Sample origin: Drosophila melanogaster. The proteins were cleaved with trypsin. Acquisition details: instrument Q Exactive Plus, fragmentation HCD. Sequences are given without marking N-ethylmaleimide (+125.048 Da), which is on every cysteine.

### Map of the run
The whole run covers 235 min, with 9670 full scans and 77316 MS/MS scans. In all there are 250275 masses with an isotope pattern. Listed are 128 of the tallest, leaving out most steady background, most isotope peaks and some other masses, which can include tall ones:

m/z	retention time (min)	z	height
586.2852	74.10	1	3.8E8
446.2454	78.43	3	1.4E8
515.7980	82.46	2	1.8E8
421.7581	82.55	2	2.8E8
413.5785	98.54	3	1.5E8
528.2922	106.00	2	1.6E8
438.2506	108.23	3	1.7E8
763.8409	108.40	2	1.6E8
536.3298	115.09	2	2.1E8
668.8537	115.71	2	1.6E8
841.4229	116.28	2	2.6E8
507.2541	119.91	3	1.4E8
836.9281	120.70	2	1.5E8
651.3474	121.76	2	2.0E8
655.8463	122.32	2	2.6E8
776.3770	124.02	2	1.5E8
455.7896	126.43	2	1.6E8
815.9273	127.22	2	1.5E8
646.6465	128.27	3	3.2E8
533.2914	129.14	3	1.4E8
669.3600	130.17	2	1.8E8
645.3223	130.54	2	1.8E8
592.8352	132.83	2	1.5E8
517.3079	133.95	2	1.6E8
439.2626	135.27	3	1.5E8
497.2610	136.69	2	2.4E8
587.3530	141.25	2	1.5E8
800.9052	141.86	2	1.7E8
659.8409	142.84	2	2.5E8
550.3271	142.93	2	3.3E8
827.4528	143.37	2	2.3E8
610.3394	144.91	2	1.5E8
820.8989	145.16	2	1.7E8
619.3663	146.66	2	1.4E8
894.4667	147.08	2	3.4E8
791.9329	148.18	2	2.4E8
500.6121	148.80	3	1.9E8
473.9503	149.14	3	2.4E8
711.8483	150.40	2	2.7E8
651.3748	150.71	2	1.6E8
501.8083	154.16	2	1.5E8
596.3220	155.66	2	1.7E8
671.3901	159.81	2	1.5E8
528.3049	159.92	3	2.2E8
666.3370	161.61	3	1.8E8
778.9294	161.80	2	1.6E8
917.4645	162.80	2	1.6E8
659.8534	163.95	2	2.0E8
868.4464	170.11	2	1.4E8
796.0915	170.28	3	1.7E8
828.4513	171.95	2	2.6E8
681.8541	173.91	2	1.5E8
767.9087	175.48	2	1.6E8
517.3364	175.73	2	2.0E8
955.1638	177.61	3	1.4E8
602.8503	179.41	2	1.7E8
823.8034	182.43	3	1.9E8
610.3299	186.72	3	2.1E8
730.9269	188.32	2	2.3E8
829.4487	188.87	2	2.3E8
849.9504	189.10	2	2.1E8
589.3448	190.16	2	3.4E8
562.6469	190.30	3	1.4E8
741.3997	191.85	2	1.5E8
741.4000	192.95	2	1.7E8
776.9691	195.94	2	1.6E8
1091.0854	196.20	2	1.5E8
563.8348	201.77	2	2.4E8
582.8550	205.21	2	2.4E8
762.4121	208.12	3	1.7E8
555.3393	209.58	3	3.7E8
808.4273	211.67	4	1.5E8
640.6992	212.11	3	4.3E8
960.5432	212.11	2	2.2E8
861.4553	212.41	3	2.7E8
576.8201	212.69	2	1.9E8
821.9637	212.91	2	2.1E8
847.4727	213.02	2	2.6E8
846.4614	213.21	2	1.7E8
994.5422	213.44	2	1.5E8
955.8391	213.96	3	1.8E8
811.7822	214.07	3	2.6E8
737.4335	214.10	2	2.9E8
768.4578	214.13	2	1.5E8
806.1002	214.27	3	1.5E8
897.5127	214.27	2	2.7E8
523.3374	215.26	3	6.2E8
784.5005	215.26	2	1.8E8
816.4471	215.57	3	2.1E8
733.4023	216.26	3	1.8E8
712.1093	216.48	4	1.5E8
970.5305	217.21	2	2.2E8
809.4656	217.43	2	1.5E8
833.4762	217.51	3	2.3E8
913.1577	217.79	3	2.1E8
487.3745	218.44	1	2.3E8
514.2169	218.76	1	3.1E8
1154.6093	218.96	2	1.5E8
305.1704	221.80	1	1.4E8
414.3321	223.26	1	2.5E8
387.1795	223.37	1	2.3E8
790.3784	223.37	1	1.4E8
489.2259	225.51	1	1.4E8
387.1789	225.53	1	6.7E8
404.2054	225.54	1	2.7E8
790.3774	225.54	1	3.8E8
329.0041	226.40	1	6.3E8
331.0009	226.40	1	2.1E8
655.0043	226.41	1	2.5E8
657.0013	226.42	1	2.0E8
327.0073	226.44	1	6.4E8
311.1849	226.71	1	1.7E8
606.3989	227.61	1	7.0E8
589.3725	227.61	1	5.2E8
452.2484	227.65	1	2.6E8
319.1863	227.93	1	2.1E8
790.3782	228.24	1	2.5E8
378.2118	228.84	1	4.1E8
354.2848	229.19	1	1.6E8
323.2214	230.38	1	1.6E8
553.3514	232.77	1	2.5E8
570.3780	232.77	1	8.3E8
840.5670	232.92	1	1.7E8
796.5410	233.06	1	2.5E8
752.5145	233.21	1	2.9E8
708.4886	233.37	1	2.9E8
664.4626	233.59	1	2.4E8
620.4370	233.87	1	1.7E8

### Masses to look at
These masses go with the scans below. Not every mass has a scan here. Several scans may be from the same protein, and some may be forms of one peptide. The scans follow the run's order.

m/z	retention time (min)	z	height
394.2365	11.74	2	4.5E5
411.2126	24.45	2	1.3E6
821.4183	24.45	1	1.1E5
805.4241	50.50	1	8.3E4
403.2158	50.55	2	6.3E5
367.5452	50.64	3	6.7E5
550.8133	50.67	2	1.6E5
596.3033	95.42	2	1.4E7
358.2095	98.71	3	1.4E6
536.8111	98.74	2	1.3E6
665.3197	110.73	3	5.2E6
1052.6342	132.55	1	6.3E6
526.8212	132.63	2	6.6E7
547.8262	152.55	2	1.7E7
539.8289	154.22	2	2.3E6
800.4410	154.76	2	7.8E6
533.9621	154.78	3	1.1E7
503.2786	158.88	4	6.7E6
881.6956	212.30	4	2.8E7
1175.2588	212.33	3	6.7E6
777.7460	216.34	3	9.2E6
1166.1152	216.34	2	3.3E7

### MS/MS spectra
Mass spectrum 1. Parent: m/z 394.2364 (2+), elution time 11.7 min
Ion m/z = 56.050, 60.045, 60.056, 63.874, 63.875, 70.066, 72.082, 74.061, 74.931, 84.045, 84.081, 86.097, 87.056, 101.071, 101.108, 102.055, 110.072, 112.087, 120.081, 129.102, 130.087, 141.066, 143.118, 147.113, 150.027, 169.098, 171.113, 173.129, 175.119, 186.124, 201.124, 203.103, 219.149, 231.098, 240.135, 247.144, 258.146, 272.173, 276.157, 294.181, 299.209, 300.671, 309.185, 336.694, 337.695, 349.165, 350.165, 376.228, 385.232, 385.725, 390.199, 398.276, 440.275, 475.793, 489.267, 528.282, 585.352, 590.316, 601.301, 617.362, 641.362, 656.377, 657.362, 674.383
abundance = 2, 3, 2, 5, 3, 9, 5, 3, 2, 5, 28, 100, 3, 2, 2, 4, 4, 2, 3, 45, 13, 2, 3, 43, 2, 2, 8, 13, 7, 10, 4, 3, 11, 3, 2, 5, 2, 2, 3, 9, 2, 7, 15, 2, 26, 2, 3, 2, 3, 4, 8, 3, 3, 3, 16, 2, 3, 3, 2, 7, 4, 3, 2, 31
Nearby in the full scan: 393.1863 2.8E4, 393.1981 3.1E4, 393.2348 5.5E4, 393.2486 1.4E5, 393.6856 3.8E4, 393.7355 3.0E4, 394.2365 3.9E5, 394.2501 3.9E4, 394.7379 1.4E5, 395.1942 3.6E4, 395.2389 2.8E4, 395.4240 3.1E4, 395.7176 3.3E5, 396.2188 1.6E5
Fragment matches:
147.113,y1+
276.157,y2+
390.199,y3+
489.267,y4+
617.362,y5+
309.185,y5++
674.383,y6+
337.695,y6++
171.113,b2+
299.209,b3+
398.276,b4+
641.362,b6+
129.102,y1-H2O+
130.087,y1-NH3+
258.146,y2-H2O+
300.671,y5-NH3++
656.377,y6-H2O+
657.362,y6-NH3+
143.118,a2+
385.232,parent-H2O++
385.725,parent-NH3++
186.124,GK internal
72.082,immonium V
84.045,immonium E-H2O
84.081,immonium K-NH3
86.097,immonium L/I
87.056,immonium N
101.108,immonium K
102.055,immonium E
Best candidate: LGKVNEK (99%)
Source protein: Coatomer subunit beta' (beta'COP, O62621)

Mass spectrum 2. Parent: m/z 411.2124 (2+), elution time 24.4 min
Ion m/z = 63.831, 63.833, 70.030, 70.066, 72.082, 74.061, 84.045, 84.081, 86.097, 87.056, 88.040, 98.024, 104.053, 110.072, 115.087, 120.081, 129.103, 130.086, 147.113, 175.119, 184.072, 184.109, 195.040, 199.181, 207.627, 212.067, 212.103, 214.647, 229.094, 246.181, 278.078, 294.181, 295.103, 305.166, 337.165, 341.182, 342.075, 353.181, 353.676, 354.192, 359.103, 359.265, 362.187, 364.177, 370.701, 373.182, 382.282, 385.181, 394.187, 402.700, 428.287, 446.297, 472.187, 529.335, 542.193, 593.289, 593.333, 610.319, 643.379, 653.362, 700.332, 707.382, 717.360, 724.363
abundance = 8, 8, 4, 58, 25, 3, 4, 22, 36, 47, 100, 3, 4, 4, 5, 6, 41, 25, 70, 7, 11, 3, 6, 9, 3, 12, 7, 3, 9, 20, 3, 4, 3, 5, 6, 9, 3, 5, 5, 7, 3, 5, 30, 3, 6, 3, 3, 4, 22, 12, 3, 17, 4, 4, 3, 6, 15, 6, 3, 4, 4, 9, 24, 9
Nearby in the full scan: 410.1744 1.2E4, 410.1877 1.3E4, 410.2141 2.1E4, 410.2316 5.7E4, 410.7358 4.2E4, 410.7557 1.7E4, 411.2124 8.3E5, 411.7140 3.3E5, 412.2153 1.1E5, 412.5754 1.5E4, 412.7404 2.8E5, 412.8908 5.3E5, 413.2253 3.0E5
Fragment matches:
147.113,y1+
246.181,y2+
359.265,y3+
446.297,y4+
593.333,y5+
707.382,y6+
354.192,y6++
229.094,b2+
129.103,y1-H2O+
130.086,y1-NH3+
428.287,y4-H2O+
214.647,y4-H2O++
529.335,y5-CH4SO+
643.379,y6-CH4SO+
212.067,b2-NH3+
359.103,b3-NH3+
87.056,a1+
402.700,parent-NH3++
72.082,immonium V
84.081,immonium K-NH3
86.097,immonium L/I
104.053,immonium M
Best candidate: NNM[+15.9949]SLVK (99%)
Source protein: Coatomer subunit beta' (beta'COP, O62621)

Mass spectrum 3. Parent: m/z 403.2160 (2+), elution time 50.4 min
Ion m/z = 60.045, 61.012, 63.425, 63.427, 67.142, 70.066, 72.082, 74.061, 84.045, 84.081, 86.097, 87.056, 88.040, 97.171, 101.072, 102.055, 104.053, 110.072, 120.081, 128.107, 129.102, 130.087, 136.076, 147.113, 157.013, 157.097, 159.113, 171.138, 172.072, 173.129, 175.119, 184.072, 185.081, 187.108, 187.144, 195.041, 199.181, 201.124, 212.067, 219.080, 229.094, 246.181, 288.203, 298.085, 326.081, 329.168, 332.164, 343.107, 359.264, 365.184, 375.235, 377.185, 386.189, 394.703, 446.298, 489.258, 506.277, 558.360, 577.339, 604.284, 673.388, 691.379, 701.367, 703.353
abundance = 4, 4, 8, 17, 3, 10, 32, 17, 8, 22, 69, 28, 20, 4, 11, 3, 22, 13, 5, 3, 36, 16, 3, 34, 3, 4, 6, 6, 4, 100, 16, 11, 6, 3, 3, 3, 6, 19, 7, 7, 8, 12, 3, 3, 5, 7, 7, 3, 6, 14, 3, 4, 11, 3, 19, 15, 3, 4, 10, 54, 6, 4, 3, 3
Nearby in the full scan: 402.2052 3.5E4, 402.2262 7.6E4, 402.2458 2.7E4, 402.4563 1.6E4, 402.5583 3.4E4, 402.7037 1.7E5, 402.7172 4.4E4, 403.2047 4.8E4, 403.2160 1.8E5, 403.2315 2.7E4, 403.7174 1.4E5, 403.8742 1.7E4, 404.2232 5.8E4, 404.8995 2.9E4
Relative to scan 2, this peptide measures about 15.99 Da lighter. The peaks in common include scan 2's b2+, y1+, y2+, y3+ and y4+. Shifted by that mass: that scan's y5+ to 577.339, y6+ to 691.379.
Fragment matches:
147.113,y1+
246.181,y2+
359.264,y3+
446.298,y4+
577.339,y5+
691.379,y6+
229.094,b2+
129.102,y1-H2O+
130.087,y1-NH3+
212.067,b2-NH3+
343.107,b3-NH3+
87.056,a1+
394.703,parent-NH3++
332.164,MSL internal
60.045,immonium S
72.082,immonium V
84.081,immonium K-NH3
86.097,immonium L/I
104.053,immonium M
Best candidate: NNMSLVK (99%)
Source protein: Coatomer subunit beta' (beta'COP, O62621)

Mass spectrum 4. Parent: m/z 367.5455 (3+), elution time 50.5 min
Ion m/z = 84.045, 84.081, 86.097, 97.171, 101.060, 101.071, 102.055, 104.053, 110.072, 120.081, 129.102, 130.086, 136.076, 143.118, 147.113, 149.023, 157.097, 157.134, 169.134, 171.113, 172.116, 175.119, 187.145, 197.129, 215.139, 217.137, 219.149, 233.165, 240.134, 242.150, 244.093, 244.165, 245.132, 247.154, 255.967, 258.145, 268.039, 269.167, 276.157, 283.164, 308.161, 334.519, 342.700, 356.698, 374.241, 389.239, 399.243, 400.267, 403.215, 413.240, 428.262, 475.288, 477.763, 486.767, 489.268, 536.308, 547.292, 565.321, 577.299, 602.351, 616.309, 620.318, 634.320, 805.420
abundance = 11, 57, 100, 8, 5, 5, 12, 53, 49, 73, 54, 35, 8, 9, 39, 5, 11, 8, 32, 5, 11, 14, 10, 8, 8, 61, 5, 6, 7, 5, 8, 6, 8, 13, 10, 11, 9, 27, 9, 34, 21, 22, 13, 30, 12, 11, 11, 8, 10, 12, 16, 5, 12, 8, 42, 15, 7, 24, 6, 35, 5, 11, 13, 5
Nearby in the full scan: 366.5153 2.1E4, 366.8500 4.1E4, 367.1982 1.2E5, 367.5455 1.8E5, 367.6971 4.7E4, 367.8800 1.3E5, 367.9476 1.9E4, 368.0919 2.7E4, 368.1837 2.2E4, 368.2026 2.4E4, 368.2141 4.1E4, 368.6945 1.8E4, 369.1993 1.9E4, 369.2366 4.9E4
Fragment matches:
147.113,y1+
276.157,y2+
389.239,y3+
536.308,y4+
428.262,b4+
565.321,b5+
283.164,b5++
356.698,b6++
413.240,b7++
477.763,b8++
129.102,y1-H2O+
130.086,y1-NH3+
258.145,y2-H2O+
400.267,a4+
84.045,immonium E-H2O
84.081,immonium K-NH3
86.097,immonium L/I
102.055,immonium E
110.072,immonium H
120.081,immonium F
Best candidate: TRVAHFLEK (99%)
Source protein: Coatomer subunit beta' (beta'COP, O62621)

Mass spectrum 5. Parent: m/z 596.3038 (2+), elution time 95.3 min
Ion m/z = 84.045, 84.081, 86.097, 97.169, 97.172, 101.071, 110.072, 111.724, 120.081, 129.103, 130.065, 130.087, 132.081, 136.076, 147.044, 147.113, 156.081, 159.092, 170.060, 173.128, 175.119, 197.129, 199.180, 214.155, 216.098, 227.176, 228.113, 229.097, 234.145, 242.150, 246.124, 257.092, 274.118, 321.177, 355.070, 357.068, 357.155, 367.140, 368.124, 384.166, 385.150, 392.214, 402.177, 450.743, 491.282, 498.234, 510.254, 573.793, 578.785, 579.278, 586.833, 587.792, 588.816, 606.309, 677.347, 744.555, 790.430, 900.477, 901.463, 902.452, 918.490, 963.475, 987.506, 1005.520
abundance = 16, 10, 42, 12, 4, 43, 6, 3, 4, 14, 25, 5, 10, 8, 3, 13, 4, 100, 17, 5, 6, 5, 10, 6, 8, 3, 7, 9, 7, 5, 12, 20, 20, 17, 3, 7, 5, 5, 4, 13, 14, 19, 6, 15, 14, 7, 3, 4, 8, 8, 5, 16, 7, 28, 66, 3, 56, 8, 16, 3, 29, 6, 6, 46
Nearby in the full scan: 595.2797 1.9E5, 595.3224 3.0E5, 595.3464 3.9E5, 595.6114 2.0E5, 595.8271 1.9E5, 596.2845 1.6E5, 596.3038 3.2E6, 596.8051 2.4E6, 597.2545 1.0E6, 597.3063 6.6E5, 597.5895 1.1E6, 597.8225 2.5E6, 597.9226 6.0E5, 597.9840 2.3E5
Fragment matches:
147.113,y1+
234.145,y2+
321.177,y3+
392.214,y4+
491.282,y5+
606.309,y6+
677.347,y7+
790.430,y8+
918.490,y9+
1005.520,y10+
274.118,b2+
402.177,b3+
129.103,y1-H2O+
130.087,y1-NH3+
900.477,y9-H2O+
901.463,y9-NH3+
450.743,y9-H2O++
987.506,y10-H2O+
384.166,b3-H2O+
385.150,b3-NH3+
498.234,b4-NH3+
246.124,a2+
587.792,parent-NH3++
214.155,QL-CO internal
216.098,SQ internal
242.150,QL internal
84.045,immonium Q-NH3
84.081,immonium K-NH3
86.097,immonium L/I
101.071,immonium Q
159.092,immonium W
Best candidate: WSQLADVASSK (99%)
Source protein: Coatomer subunit beta' (beta'COP, O62621)

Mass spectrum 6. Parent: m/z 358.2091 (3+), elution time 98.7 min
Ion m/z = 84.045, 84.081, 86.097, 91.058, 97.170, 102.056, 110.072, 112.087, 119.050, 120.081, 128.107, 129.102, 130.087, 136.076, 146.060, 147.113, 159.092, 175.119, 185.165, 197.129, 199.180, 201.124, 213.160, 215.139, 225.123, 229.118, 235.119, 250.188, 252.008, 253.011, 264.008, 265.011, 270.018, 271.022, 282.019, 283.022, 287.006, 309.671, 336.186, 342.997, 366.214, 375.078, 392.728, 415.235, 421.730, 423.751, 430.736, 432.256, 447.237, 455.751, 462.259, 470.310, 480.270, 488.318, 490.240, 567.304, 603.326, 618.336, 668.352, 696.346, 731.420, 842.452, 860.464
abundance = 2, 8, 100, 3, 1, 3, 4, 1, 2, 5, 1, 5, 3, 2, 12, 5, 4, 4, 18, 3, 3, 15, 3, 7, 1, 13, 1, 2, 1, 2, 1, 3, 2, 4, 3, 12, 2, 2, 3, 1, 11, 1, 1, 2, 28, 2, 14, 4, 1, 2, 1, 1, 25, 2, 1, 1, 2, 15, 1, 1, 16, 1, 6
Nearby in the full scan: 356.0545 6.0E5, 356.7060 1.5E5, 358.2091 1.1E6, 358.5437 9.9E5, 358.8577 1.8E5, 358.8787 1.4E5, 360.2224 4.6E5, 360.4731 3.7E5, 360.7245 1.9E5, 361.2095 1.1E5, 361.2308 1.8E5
Fragment matches:
147.113,y1+
432.256,y3+
618.336,y4+
309.671,y4++
731.420,y5+
366.214,y5++
860.464,y6+
430.736,y6++
480.270,y7++
213.160,b2+
129.102,y1-H2O+
130.087,y1-NH3+
415.235,y3-NH3+
842.452,y6-H2O+
421.730,y6-H2O++
185.165,a2+
201.124,VE-CO internal
229.118,VE internal
84.045,immonium E-H2O
84.081,immonium K-NH3
86.097,immonium L/I
102.056,immonium E
112.087,immonium R-NH3
159.092,immonium W
Best candidate: IVELWREK (99%)
Source protein: Coatomer subunit beta' (beta'COP, O62621)

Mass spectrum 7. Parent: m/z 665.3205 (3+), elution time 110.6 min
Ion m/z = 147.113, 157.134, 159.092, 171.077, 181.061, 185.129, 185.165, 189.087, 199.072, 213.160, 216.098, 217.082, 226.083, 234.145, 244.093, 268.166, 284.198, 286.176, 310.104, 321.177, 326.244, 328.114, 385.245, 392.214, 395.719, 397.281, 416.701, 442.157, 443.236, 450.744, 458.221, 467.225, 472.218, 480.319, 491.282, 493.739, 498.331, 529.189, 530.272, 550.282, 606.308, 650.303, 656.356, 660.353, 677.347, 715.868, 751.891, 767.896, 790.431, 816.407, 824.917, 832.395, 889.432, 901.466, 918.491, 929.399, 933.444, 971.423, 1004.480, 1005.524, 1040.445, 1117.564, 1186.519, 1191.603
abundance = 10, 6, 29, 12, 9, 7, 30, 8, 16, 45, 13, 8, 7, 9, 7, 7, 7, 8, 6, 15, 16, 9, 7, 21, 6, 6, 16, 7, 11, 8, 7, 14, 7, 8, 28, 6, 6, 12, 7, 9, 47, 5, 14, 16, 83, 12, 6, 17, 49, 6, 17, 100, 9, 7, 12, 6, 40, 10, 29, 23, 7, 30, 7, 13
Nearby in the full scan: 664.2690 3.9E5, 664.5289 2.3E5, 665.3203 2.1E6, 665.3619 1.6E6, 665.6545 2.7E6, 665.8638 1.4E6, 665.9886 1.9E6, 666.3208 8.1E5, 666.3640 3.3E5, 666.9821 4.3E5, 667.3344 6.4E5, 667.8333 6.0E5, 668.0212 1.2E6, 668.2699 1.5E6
Compared with scan 5, this peptide measures about 802.35 Da heavier. The peaks in common include that scan's y3+, y4+, y5+, y6+, y7+, y8+, y9+ and y10+.
Fragment matches:
147.113,y1+
234.145,y2+
321.177,y3+
392.214,y4+
491.282,y5+
606.308,y6+
677.347,y7+
790.431,y8+
395.719,y8++
918.491,y9+
1005.524,y10+
1191.603,y11+
660.353,y12++
767.896,y14++
824.917,y15++
550.282,y15+++
217.082,b2+
901.466,y9-NH3+
450.744,y9-H2O++
715.868,y13-NH3++
816.407,y15-NH3++
199.072,b2-H2O+
328.114,b3-H2O+
442.157,b4-H2O+
529.189,b5-H2O+
971.423,b8-H2O+
1186.519,b10-H2O+
650.303,b11-H2O++
189.087,a2+
157.134,LA-CO internal
185.129,LA internal
216.098,SQ internal
226.083,EN-H2O internal
244.093,EN internal
530.272,SQKW internal
159.092,immonium W
Best candidate: ESENSQKWSQLADVASSK (99%)
Source protein: Coatomer subunit beta' (beta'COP, O62621)
Probably mixed in: IVLATPEYPNGR (2+), giving b2+ 213.160, b3+ 326.244, b4+ 397.281, y4+ 443.236, b5+ 498.331, y7+ 832.395, y8+ 933.444, y9+ 1004.480, y10+ 1117.564

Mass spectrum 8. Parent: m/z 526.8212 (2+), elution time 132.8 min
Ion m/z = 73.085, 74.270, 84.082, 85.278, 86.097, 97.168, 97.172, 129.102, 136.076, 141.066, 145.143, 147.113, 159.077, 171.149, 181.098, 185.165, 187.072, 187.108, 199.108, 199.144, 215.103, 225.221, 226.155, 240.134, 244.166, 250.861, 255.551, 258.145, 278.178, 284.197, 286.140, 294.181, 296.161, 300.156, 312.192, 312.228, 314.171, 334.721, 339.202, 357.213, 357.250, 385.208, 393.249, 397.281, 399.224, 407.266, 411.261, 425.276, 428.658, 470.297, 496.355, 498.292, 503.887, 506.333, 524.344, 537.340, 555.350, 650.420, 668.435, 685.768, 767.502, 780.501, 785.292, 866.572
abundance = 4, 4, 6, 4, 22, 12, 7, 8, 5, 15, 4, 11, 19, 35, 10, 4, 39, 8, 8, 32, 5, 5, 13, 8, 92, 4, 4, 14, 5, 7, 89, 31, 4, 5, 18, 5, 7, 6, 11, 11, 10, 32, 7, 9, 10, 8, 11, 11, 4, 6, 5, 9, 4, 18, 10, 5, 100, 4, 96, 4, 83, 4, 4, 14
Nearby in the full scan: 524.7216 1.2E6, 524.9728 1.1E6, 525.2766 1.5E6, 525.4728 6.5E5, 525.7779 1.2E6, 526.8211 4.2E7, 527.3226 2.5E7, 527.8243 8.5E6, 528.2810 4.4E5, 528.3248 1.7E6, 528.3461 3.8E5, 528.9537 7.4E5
Fragment matches:
147.113,y1+
244.166,y2+
357.250,y3+
555.350,y5+
278.178,y5++
668.435,y6+
334.721,y6++
767.502,y7+
866.572,y8+
187.072,b2+
286.140,b3+
385.208,b4+
498.292,b5+
129.102,y1-H2O+
226.155,y2-H2O+
537.340,y5-H2O+
650.420,y6-H2O+
425.276,y8-NH3++
159.077,a2+
258.145,a3+
357.213,a4+
470.297,a5+
171.149,VV-CO internal
181.098,PT-H2O internal
187.108,DV-CO internal
199.108,PT internal
199.144,VV internal
215.103,DV internal
294.181,LPT-H2O internal
312.192,LPT internal
312.228,VVL internal
314.171,DVV internal
411.261,VLPT internal
84.082,immonium K-NH3
86.097,immonium L/I
Best candidate: ADVVLPTIPK (99%)
Source protein: Coatomer subunit beta' (beta'COP, O62621)

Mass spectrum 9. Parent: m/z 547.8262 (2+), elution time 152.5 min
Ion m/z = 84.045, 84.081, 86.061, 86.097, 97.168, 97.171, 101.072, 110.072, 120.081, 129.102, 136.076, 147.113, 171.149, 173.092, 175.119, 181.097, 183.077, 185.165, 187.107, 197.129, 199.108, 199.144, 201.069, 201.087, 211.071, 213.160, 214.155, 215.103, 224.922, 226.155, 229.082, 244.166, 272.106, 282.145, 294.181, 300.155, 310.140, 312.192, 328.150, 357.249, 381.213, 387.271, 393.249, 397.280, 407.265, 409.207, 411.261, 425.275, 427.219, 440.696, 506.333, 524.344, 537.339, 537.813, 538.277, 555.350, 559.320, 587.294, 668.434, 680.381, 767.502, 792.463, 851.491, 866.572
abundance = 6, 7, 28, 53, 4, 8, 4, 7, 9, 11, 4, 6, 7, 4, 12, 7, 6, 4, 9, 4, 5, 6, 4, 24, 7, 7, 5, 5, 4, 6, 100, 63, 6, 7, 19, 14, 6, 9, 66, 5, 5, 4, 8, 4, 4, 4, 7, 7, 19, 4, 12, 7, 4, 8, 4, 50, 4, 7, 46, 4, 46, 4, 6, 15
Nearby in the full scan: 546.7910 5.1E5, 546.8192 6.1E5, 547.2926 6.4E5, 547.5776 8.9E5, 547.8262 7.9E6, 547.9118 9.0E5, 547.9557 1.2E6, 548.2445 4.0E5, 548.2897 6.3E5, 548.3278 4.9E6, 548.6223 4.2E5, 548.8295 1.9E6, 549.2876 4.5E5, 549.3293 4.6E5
Against scan 8, the neutral mass is about 42.01 Da heavier. Shared peaks include scan 8's y1+, y2+, y3+, y5+, y6+, y7+ and y8+. Moved by the same mass: scan 8's b2+ to 229.082, b3+ to 328.150, b4+ to 427.219.
Fragment matches:
147.113,y1+
244.166,y2+
357.249,y3+
555.350,y5+
668.434,y6+
767.502,y7+
866.572,y8+
229.082,b2+
328.150,b3+
427.219,b4+
851.491,b8+
129.102,y1-H2O+
226.155,y2-H2O+
537.339,y5-H2O+
425.275,y8-NH3++
211.071,b2-H2O+
310.140,b3-H2O+
409.207,b4-H2O+
86.061,a1+
201.087,a2+
300.155,a3+
171.149,VV-CO internal
181.097,PT-H2O internal
185.165,VL-CO internal
187.107,DV-CO internal
199.108,PT internal
199.144,VV internal
213.160,VL internal
215.103,DV internal
294.181,LPT-H2O internal
312.192,LPT internal
411.261,VLPT internal
84.081,immonium K-NH3
86.097,immonium L/I
Best candidate: [+42.0106]-ADVVLPTIPK (65%)
Source protein: Coatomer subunit beta' (beta'COP, O62621), if the peptide is right

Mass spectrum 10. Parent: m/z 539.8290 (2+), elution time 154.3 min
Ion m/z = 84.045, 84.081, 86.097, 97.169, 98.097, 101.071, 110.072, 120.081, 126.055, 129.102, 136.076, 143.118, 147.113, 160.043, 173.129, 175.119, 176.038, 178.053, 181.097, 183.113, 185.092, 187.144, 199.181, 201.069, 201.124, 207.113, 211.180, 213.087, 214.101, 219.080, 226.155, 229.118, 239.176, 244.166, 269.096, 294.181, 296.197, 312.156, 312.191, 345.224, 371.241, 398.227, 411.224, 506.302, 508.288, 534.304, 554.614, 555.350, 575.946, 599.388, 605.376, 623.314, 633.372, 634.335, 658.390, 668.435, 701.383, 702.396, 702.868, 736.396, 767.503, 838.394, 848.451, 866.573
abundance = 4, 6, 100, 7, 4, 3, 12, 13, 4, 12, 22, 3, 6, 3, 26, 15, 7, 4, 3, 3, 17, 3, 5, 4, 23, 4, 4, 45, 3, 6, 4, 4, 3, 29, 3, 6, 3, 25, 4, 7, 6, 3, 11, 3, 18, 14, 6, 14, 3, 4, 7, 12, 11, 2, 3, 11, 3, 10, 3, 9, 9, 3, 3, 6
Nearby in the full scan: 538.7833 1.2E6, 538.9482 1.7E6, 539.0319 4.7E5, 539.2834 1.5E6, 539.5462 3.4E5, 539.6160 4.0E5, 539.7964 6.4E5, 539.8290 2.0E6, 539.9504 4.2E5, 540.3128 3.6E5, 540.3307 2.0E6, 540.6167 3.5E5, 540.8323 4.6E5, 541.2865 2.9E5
Against scan 8, the neutral mass is about 26.02 Da heavier. The peaks in common include that scan's y1+, y2+, y5+, y6+, y7+ and y8+. Moved by the same mass: scan 8's b2+ to 213.087, b3+ to 312.156, b4+ to 411.224.
Fragment matches:
147.113,y1+
244.166,y2+
555.350,y5+
668.435,y6+
767.503,y7+
866.573,y8+
213.087,b2+
312.156,b3+
411.224,b4+
129.102,y1-H2O+
226.155,y2-H2O+
506.302,b5-H2O+
185.092,a2+
294.181,LPT-H2O internal
312.191,LPT internal
84.081,immonium K-NH3
86.097,immonium L/I
Best candidate: [+26.0157]-ADVVLPTIPK (80%)
Source protein: Coatomer subunit beta' (beta'COP, O62621), if the peptide is right

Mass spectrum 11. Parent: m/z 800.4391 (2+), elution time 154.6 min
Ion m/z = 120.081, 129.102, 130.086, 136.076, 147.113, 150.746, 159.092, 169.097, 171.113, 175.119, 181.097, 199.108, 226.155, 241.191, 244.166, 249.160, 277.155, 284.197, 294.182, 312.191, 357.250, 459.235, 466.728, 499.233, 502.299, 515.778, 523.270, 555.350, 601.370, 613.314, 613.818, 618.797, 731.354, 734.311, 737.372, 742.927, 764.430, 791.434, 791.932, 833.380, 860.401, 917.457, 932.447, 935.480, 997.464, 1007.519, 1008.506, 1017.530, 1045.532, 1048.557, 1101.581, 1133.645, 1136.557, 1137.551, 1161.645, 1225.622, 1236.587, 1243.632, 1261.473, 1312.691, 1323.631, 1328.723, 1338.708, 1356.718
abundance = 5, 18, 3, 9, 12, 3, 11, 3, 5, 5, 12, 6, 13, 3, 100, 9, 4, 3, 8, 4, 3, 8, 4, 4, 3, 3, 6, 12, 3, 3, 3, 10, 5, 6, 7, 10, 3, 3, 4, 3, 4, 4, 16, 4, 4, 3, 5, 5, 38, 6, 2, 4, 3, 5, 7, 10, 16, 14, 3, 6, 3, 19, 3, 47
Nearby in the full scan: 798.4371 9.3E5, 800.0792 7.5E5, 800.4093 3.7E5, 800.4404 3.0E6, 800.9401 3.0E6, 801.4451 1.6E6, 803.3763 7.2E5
Relative to scan 8, this peptide measures about 547.24 Da heavier. The peaks in common include scan 8's y1+, y2+, y3+ and y5+. Shifted by that mass: scan 8's b2+ to 734.311 (b6+ here), b3+ to 833.380 (b7+ here), b4+ to 932.447 (b8+ here), b5+ to 1045.532 (b9+ here).
Fragment matches:
147.113,y1+
244.166,y2+
357.250,y3+
555.350,y5+
742.927,y13++
734.311,b6+
833.380,b7+
932.447,b8+
466.728,b8++
1045.532,b9+
523.270,b9++
1243.632,b11+
1356.718,b12+
129.102,y1-H2O+
130.086,y1-NH3+
226.155,y2-H2O+
1225.622,b11-H2O+
613.314,b11-H2O++
1338.708,b12-H2O+
1328.723,a12+
791.434,parent-H2O++
791.932,parent-NH3++
171.113,PT-CO internal
181.097,PT-H2O internal
199.108,PT internal
294.182,LPT-H2O internal
312.191,LPT internal
120.081,immonium F
613.818,b11-H2O++ 13C
Best candidate: DFERADVVLPTIPK (99%)
Source protein: Coatomer subunit beta' (beta'COP, O62621)

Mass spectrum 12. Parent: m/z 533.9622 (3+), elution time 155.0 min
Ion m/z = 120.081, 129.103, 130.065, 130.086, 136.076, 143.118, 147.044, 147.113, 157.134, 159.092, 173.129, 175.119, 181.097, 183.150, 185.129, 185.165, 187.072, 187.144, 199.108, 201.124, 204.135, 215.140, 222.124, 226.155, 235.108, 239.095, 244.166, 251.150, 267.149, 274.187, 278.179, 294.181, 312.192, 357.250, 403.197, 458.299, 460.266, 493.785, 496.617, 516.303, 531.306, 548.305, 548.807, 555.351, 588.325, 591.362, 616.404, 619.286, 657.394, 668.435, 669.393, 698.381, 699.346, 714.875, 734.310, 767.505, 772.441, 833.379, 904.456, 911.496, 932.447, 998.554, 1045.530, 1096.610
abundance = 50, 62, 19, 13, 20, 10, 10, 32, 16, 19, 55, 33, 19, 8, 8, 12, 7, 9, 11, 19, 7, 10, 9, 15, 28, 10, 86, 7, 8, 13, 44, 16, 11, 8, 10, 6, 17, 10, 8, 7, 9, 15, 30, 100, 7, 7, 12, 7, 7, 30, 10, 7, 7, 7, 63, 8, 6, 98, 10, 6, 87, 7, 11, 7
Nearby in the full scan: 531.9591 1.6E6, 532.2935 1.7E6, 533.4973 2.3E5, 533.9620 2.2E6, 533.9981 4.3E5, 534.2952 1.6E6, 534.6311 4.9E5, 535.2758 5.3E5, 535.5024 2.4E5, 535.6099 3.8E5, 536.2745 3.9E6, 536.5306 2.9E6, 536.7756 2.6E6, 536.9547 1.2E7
Same neutral mass as scan 11, in a different charge state and at about the same time. The peaks in common include that scan's b6+, b7+, b8+, b9+, y1+, y2+, y3+ and y5+.
Fragment matches:
147.113,y1+
244.166,y2+
357.250,y3+
458.299,y4+
555.351,y5+
278.179,y5++
668.435,y6+
767.505,y7+
669.393,y12++
619.286,b5+
734.310,b6+
833.379,b7+
932.447,b8+
1045.530,b9+
129.103,y1-H2O+
130.086,y1-NH3+
226.155,y2-H2O+
235.108,a2+
904.456,a8+
181.097,PT-H2O internal
187.072,AD internal
187.144,TI-CO internal
199.108,PT internal
215.140,TI internal
294.181,LPT-H2O internal
312.192,LPT internal
120.081,immonium F
Best candidate: DFERADVVLPTIPK (99%)
Source protein: Coatomer subunit beta' (beta'COP, O62621)

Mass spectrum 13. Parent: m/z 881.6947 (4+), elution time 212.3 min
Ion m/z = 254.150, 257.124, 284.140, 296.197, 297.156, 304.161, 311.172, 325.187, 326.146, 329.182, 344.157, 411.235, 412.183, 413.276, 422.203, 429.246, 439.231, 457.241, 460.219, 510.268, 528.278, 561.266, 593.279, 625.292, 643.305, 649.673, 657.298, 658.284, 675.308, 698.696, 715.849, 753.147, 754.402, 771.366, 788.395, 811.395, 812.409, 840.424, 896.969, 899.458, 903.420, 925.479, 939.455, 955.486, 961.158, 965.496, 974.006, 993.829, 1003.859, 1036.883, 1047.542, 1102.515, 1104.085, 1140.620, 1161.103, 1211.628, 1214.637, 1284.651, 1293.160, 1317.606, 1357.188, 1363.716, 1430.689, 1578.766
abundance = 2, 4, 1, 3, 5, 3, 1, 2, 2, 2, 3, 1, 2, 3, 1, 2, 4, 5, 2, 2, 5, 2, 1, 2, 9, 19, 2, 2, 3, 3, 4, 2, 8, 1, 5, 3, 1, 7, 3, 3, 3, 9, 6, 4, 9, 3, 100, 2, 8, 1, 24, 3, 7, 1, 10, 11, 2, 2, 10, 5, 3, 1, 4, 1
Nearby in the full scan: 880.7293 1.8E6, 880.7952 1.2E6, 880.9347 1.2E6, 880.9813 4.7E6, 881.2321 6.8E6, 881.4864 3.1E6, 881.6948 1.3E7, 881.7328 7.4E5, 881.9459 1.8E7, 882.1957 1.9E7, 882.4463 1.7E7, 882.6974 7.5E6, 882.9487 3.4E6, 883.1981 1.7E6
Fragment matches:
304.161,y2+
561.266,y4+
754.402,y12++
840.424,y14++
896.969,y15++
925.479,y16++
974.006,y17++
649.673,y17+++
1047.542,y18++
698.696,y18+++
1104.085,y19++
1161.103,y20++
1211.628,y21++
961.158,y25+++
257.124,b3+
344.157,b4+
457.241,b5+
528.278,b6+
643.305,b7+
811.395,b9+
939.455,b10+
1102.515,b11+
1317.606,b13+
1430.689,b14+
1293.160,b25++
1357.188,b26++
965.496,y17-NH3++
326.146,b4-H2O+
439.231,b5-H2O+
510.268,b6-H2O+
625.292,b7-H2O+
1284.651,b25-NH3++
429.246,a5+
297.156,PAQ internal
311.172,QSL-H2O internal
325.187,PGLG internal
329.182,QSL internal
412.183,DPAQ internal
460.219,PAQY internal
675.308,PAQYTN internal
Best candidate: AGQSLADPAQYTNLFPGLGDALRVEQHLQEER (99%)
Source protein: Coatomer subunit beta' (beta'COP, O62621)

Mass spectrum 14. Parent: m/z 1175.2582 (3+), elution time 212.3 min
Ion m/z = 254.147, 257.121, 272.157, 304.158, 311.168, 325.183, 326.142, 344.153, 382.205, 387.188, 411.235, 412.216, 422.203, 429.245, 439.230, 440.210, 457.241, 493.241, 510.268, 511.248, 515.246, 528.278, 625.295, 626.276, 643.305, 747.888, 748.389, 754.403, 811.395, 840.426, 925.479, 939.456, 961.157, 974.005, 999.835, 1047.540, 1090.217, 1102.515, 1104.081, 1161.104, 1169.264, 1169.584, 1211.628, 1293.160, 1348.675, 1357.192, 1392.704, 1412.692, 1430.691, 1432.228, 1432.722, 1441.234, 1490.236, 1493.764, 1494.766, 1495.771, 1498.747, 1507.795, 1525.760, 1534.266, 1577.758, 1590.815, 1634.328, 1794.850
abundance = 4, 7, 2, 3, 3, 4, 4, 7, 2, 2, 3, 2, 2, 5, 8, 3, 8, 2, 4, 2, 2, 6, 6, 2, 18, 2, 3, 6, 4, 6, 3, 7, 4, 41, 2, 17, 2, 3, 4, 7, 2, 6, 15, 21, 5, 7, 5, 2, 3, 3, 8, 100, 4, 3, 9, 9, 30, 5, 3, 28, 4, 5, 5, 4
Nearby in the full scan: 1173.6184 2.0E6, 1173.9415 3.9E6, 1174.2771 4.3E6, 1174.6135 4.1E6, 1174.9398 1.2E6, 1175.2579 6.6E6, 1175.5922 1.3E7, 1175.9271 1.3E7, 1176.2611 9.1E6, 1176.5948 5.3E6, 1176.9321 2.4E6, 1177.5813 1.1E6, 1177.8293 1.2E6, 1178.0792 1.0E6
Same neutral mass as scan 13, at another charge and at about the same time. The peaks in common include that scan's y12++, y14++, y16++, y17++, y18++, y19++, y20++ and y21++.
Fragment matches:
304.158,y2+
1507.795,y12+
754.403,y12++
840.426,y14++
925.479,y16++
974.005,y17++
1047.540,y18++
1104.081,y19++
1161.104,y20++
1211.628,y21++
1392.704,y24++
1441.234,y25++
1498.747,y26++
1534.266,y27++
1590.815,y28++
1634.328,y29++
257.121,b3+
344.153,b4+
457.241,b5+
528.278,b6+
643.305,b7+
811.395,b9+
939.456,b10+
1102.515,b11+
1430.691,b14+
1577.758,b15+
1293.160,b25++
1357.192,b26++
1432.228,y25-H2O++
1432.722,y25-NH3++
1490.236,y26-NH3++
1525.760,y27-NH3++
326.142,b4-H2O+
439.230,b5-H2O+
440.210,b5-NH3+
510.268,b6-H2O+
511.248,b6-NH3+
625.295,b7-H2O+
626.276,b7-NH3+
1412.692,b14-H2O+
1348.675,b26-NH3++
429.245,a5+
1169.264,parent-H2O+++
1169.584,parent-NH3+++
387.188,SLAD internal
Best candidate: AGQSLADPAQYTNLFPGLGDALRVEQHLQEER (99%)
Source protein: Coatomer subunit beta' (beta'COP, O62621)

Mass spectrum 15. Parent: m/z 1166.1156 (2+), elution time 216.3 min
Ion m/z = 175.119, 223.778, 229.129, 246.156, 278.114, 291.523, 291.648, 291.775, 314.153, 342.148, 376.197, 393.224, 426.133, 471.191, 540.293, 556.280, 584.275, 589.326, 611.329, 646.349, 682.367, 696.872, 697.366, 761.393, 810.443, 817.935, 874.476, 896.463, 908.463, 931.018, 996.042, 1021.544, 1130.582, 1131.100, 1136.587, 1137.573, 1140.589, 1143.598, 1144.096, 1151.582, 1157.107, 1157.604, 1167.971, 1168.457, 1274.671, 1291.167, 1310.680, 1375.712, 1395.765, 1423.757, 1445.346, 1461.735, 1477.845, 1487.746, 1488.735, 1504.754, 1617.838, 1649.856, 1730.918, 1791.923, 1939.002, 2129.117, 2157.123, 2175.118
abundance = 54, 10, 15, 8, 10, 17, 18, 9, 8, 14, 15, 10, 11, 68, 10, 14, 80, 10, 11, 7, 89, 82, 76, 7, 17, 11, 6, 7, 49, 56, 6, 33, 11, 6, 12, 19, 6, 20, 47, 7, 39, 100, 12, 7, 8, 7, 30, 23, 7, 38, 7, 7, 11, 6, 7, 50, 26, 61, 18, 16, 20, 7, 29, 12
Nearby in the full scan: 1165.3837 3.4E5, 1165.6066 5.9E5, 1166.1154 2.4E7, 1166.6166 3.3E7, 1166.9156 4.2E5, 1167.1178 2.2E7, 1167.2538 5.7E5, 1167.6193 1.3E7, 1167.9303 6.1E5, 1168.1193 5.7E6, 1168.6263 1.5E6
Fragment matches:
175.119,y1+
246.156,y2+
393.224,y3+
540.293,y4+
611.329,y5+
682.367,y6+
908.463,y8+
1021.544,y9+
589.326,y10++
646.349,y11++
696.872,y12++
761.393,y13++
817.935,y14++
874.476,y15++
931.018,y16++
342.148,b2+
471.191,b3+
584.275,b4+
810.443,b6+
1310.680,b10+
1423.757,b11+
1649.856,b13+
1791.923,b15+
896.463,b15++
1939.002,b16+
229.129,y2-NH3+
376.197,y3-NH3+
1274.671,y11-NH3+
1375.712,y12-NH3+
1504.754,y13-NH3+
1617.838,y14-NH3+
1730.918,y15-NH3+
314.153,a2+
556.280,a4+
1395.765,a11+
1157.107,parent-H2O++
1157.604,parent-NH3++
Best candidate: CLEILIETNRLPEAAFFAR (99%)
Source protein: Coatomer subunit beta' (beta'COP, O62621)

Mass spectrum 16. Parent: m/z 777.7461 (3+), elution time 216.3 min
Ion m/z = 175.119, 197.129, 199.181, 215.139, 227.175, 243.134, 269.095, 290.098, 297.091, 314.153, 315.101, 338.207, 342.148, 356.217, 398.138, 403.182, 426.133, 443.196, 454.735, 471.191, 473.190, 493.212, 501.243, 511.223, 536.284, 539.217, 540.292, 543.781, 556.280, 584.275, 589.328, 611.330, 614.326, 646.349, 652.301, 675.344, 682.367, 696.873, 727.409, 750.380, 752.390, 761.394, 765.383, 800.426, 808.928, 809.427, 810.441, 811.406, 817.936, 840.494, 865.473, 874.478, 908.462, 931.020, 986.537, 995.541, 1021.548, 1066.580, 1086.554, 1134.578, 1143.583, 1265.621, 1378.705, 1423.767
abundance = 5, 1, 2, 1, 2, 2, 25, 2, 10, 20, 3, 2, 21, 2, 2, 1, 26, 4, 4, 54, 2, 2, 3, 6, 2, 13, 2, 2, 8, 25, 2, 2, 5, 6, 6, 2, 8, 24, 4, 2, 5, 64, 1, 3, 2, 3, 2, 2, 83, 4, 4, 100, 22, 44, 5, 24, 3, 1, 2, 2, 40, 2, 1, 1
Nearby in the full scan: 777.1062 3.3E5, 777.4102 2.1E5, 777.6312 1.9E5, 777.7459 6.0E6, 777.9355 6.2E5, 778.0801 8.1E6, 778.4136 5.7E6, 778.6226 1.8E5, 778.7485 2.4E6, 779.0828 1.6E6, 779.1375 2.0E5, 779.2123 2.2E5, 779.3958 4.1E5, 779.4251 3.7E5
The same neutral mass as scan 15, in a different charge state and at about the same time. Shared peaks include scan 15's y9+, y10++, y11++, y12++, y13++, y14++, y15++ and y16++.
Fragment matches:
175.119,y1+
540.292,y4+
611.330,y5+
682.367,y6+
811.406,y7+
908.462,y8+
454.735,y8++
1021.548,y9+
589.328,y10++
646.349,y11++
696.873,y12++
761.394,y13++
817.936,y14++
874.478,y15++
931.020,y16++
995.541,y17++
342.148,b2+
471.191,b3+
584.275,b4+
810.441,b6+
1423.767,b11+
808.928,y14-H2O++
809.427,y14-NH3++
865.473,y15-H2O++
986.537,y17-H2O++
314.153,a2+
443.196,a3+
556.280,a4+
199.181,IL-CO internal
215.139,LE-CO internal
227.175,IL internal
243.134,LE internal
338.207,LEI-H2O internal
356.217,LEI internal
501.243,ETNR internal
Best candidate: CLEILIETNRLPEAAFFAR (99%)
Source protein: Coatomer subunit beta' (beta'COP, O62621)

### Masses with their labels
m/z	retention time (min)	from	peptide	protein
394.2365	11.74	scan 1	LGKVNEK	beta'COP
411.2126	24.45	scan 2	NNM[+15.9949]SLVK	beta'COP
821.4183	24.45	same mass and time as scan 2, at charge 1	NNM[+15.9949]SLVK	beta'COP
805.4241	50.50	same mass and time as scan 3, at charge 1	NNMSLVK	beta'COP
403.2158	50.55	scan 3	NNMSLVK	beta'COP
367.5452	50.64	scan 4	TRVAHFLEK	beta'COP
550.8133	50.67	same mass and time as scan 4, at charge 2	TRVAHFLEK	beta'COP
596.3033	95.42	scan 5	WSQLADVASSK	beta'COP
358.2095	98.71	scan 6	IVELWREK	beta'COP
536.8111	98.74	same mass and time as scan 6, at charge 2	IVELWREK	beta'COP
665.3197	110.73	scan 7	ESENSQKWSQLADVASSK	beta'COP
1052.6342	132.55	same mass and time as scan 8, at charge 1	ADVVLPTIPK	beta'COP
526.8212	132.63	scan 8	ADVVLPTIPK	beta'COP
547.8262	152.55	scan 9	[+42.0106]-ADVVLPTIPK (uncertain)	beta'COP, if the peptide is right
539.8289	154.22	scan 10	[+26.0157]-ADVVLPTIPK (uncertain)	beta'COP, if the peptide is right
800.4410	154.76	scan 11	DFERADVVLPTIPK	beta'COP
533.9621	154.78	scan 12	DFERADVVLPTIPK	beta'COP
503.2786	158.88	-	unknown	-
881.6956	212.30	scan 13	AGQSLADPAQYTNLFPGLGDALRVEQHLQEER	beta'COP
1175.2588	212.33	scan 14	AGQSLADPAQYTNLFPGLGDALRVEQHLQEER	beta'COP
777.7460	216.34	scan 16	CLEILIETNRLPEAAFFAR	beta'COP
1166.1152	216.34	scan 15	CLEILIETNRLPEAAFFAR	beta'COP

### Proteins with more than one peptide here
- Scans 1, 2, 3, 4, 5, 6, 7, 8, 11, 12, 13, 14, 15 and 16: 10 peptides of Coatomer subunit beta' (beta'COP, O62621). These scans cover residues 604-617, 621-629, 665-689, 743-761 and 771-817 of its 914 residues. Scans 9 and 10 may belong here too.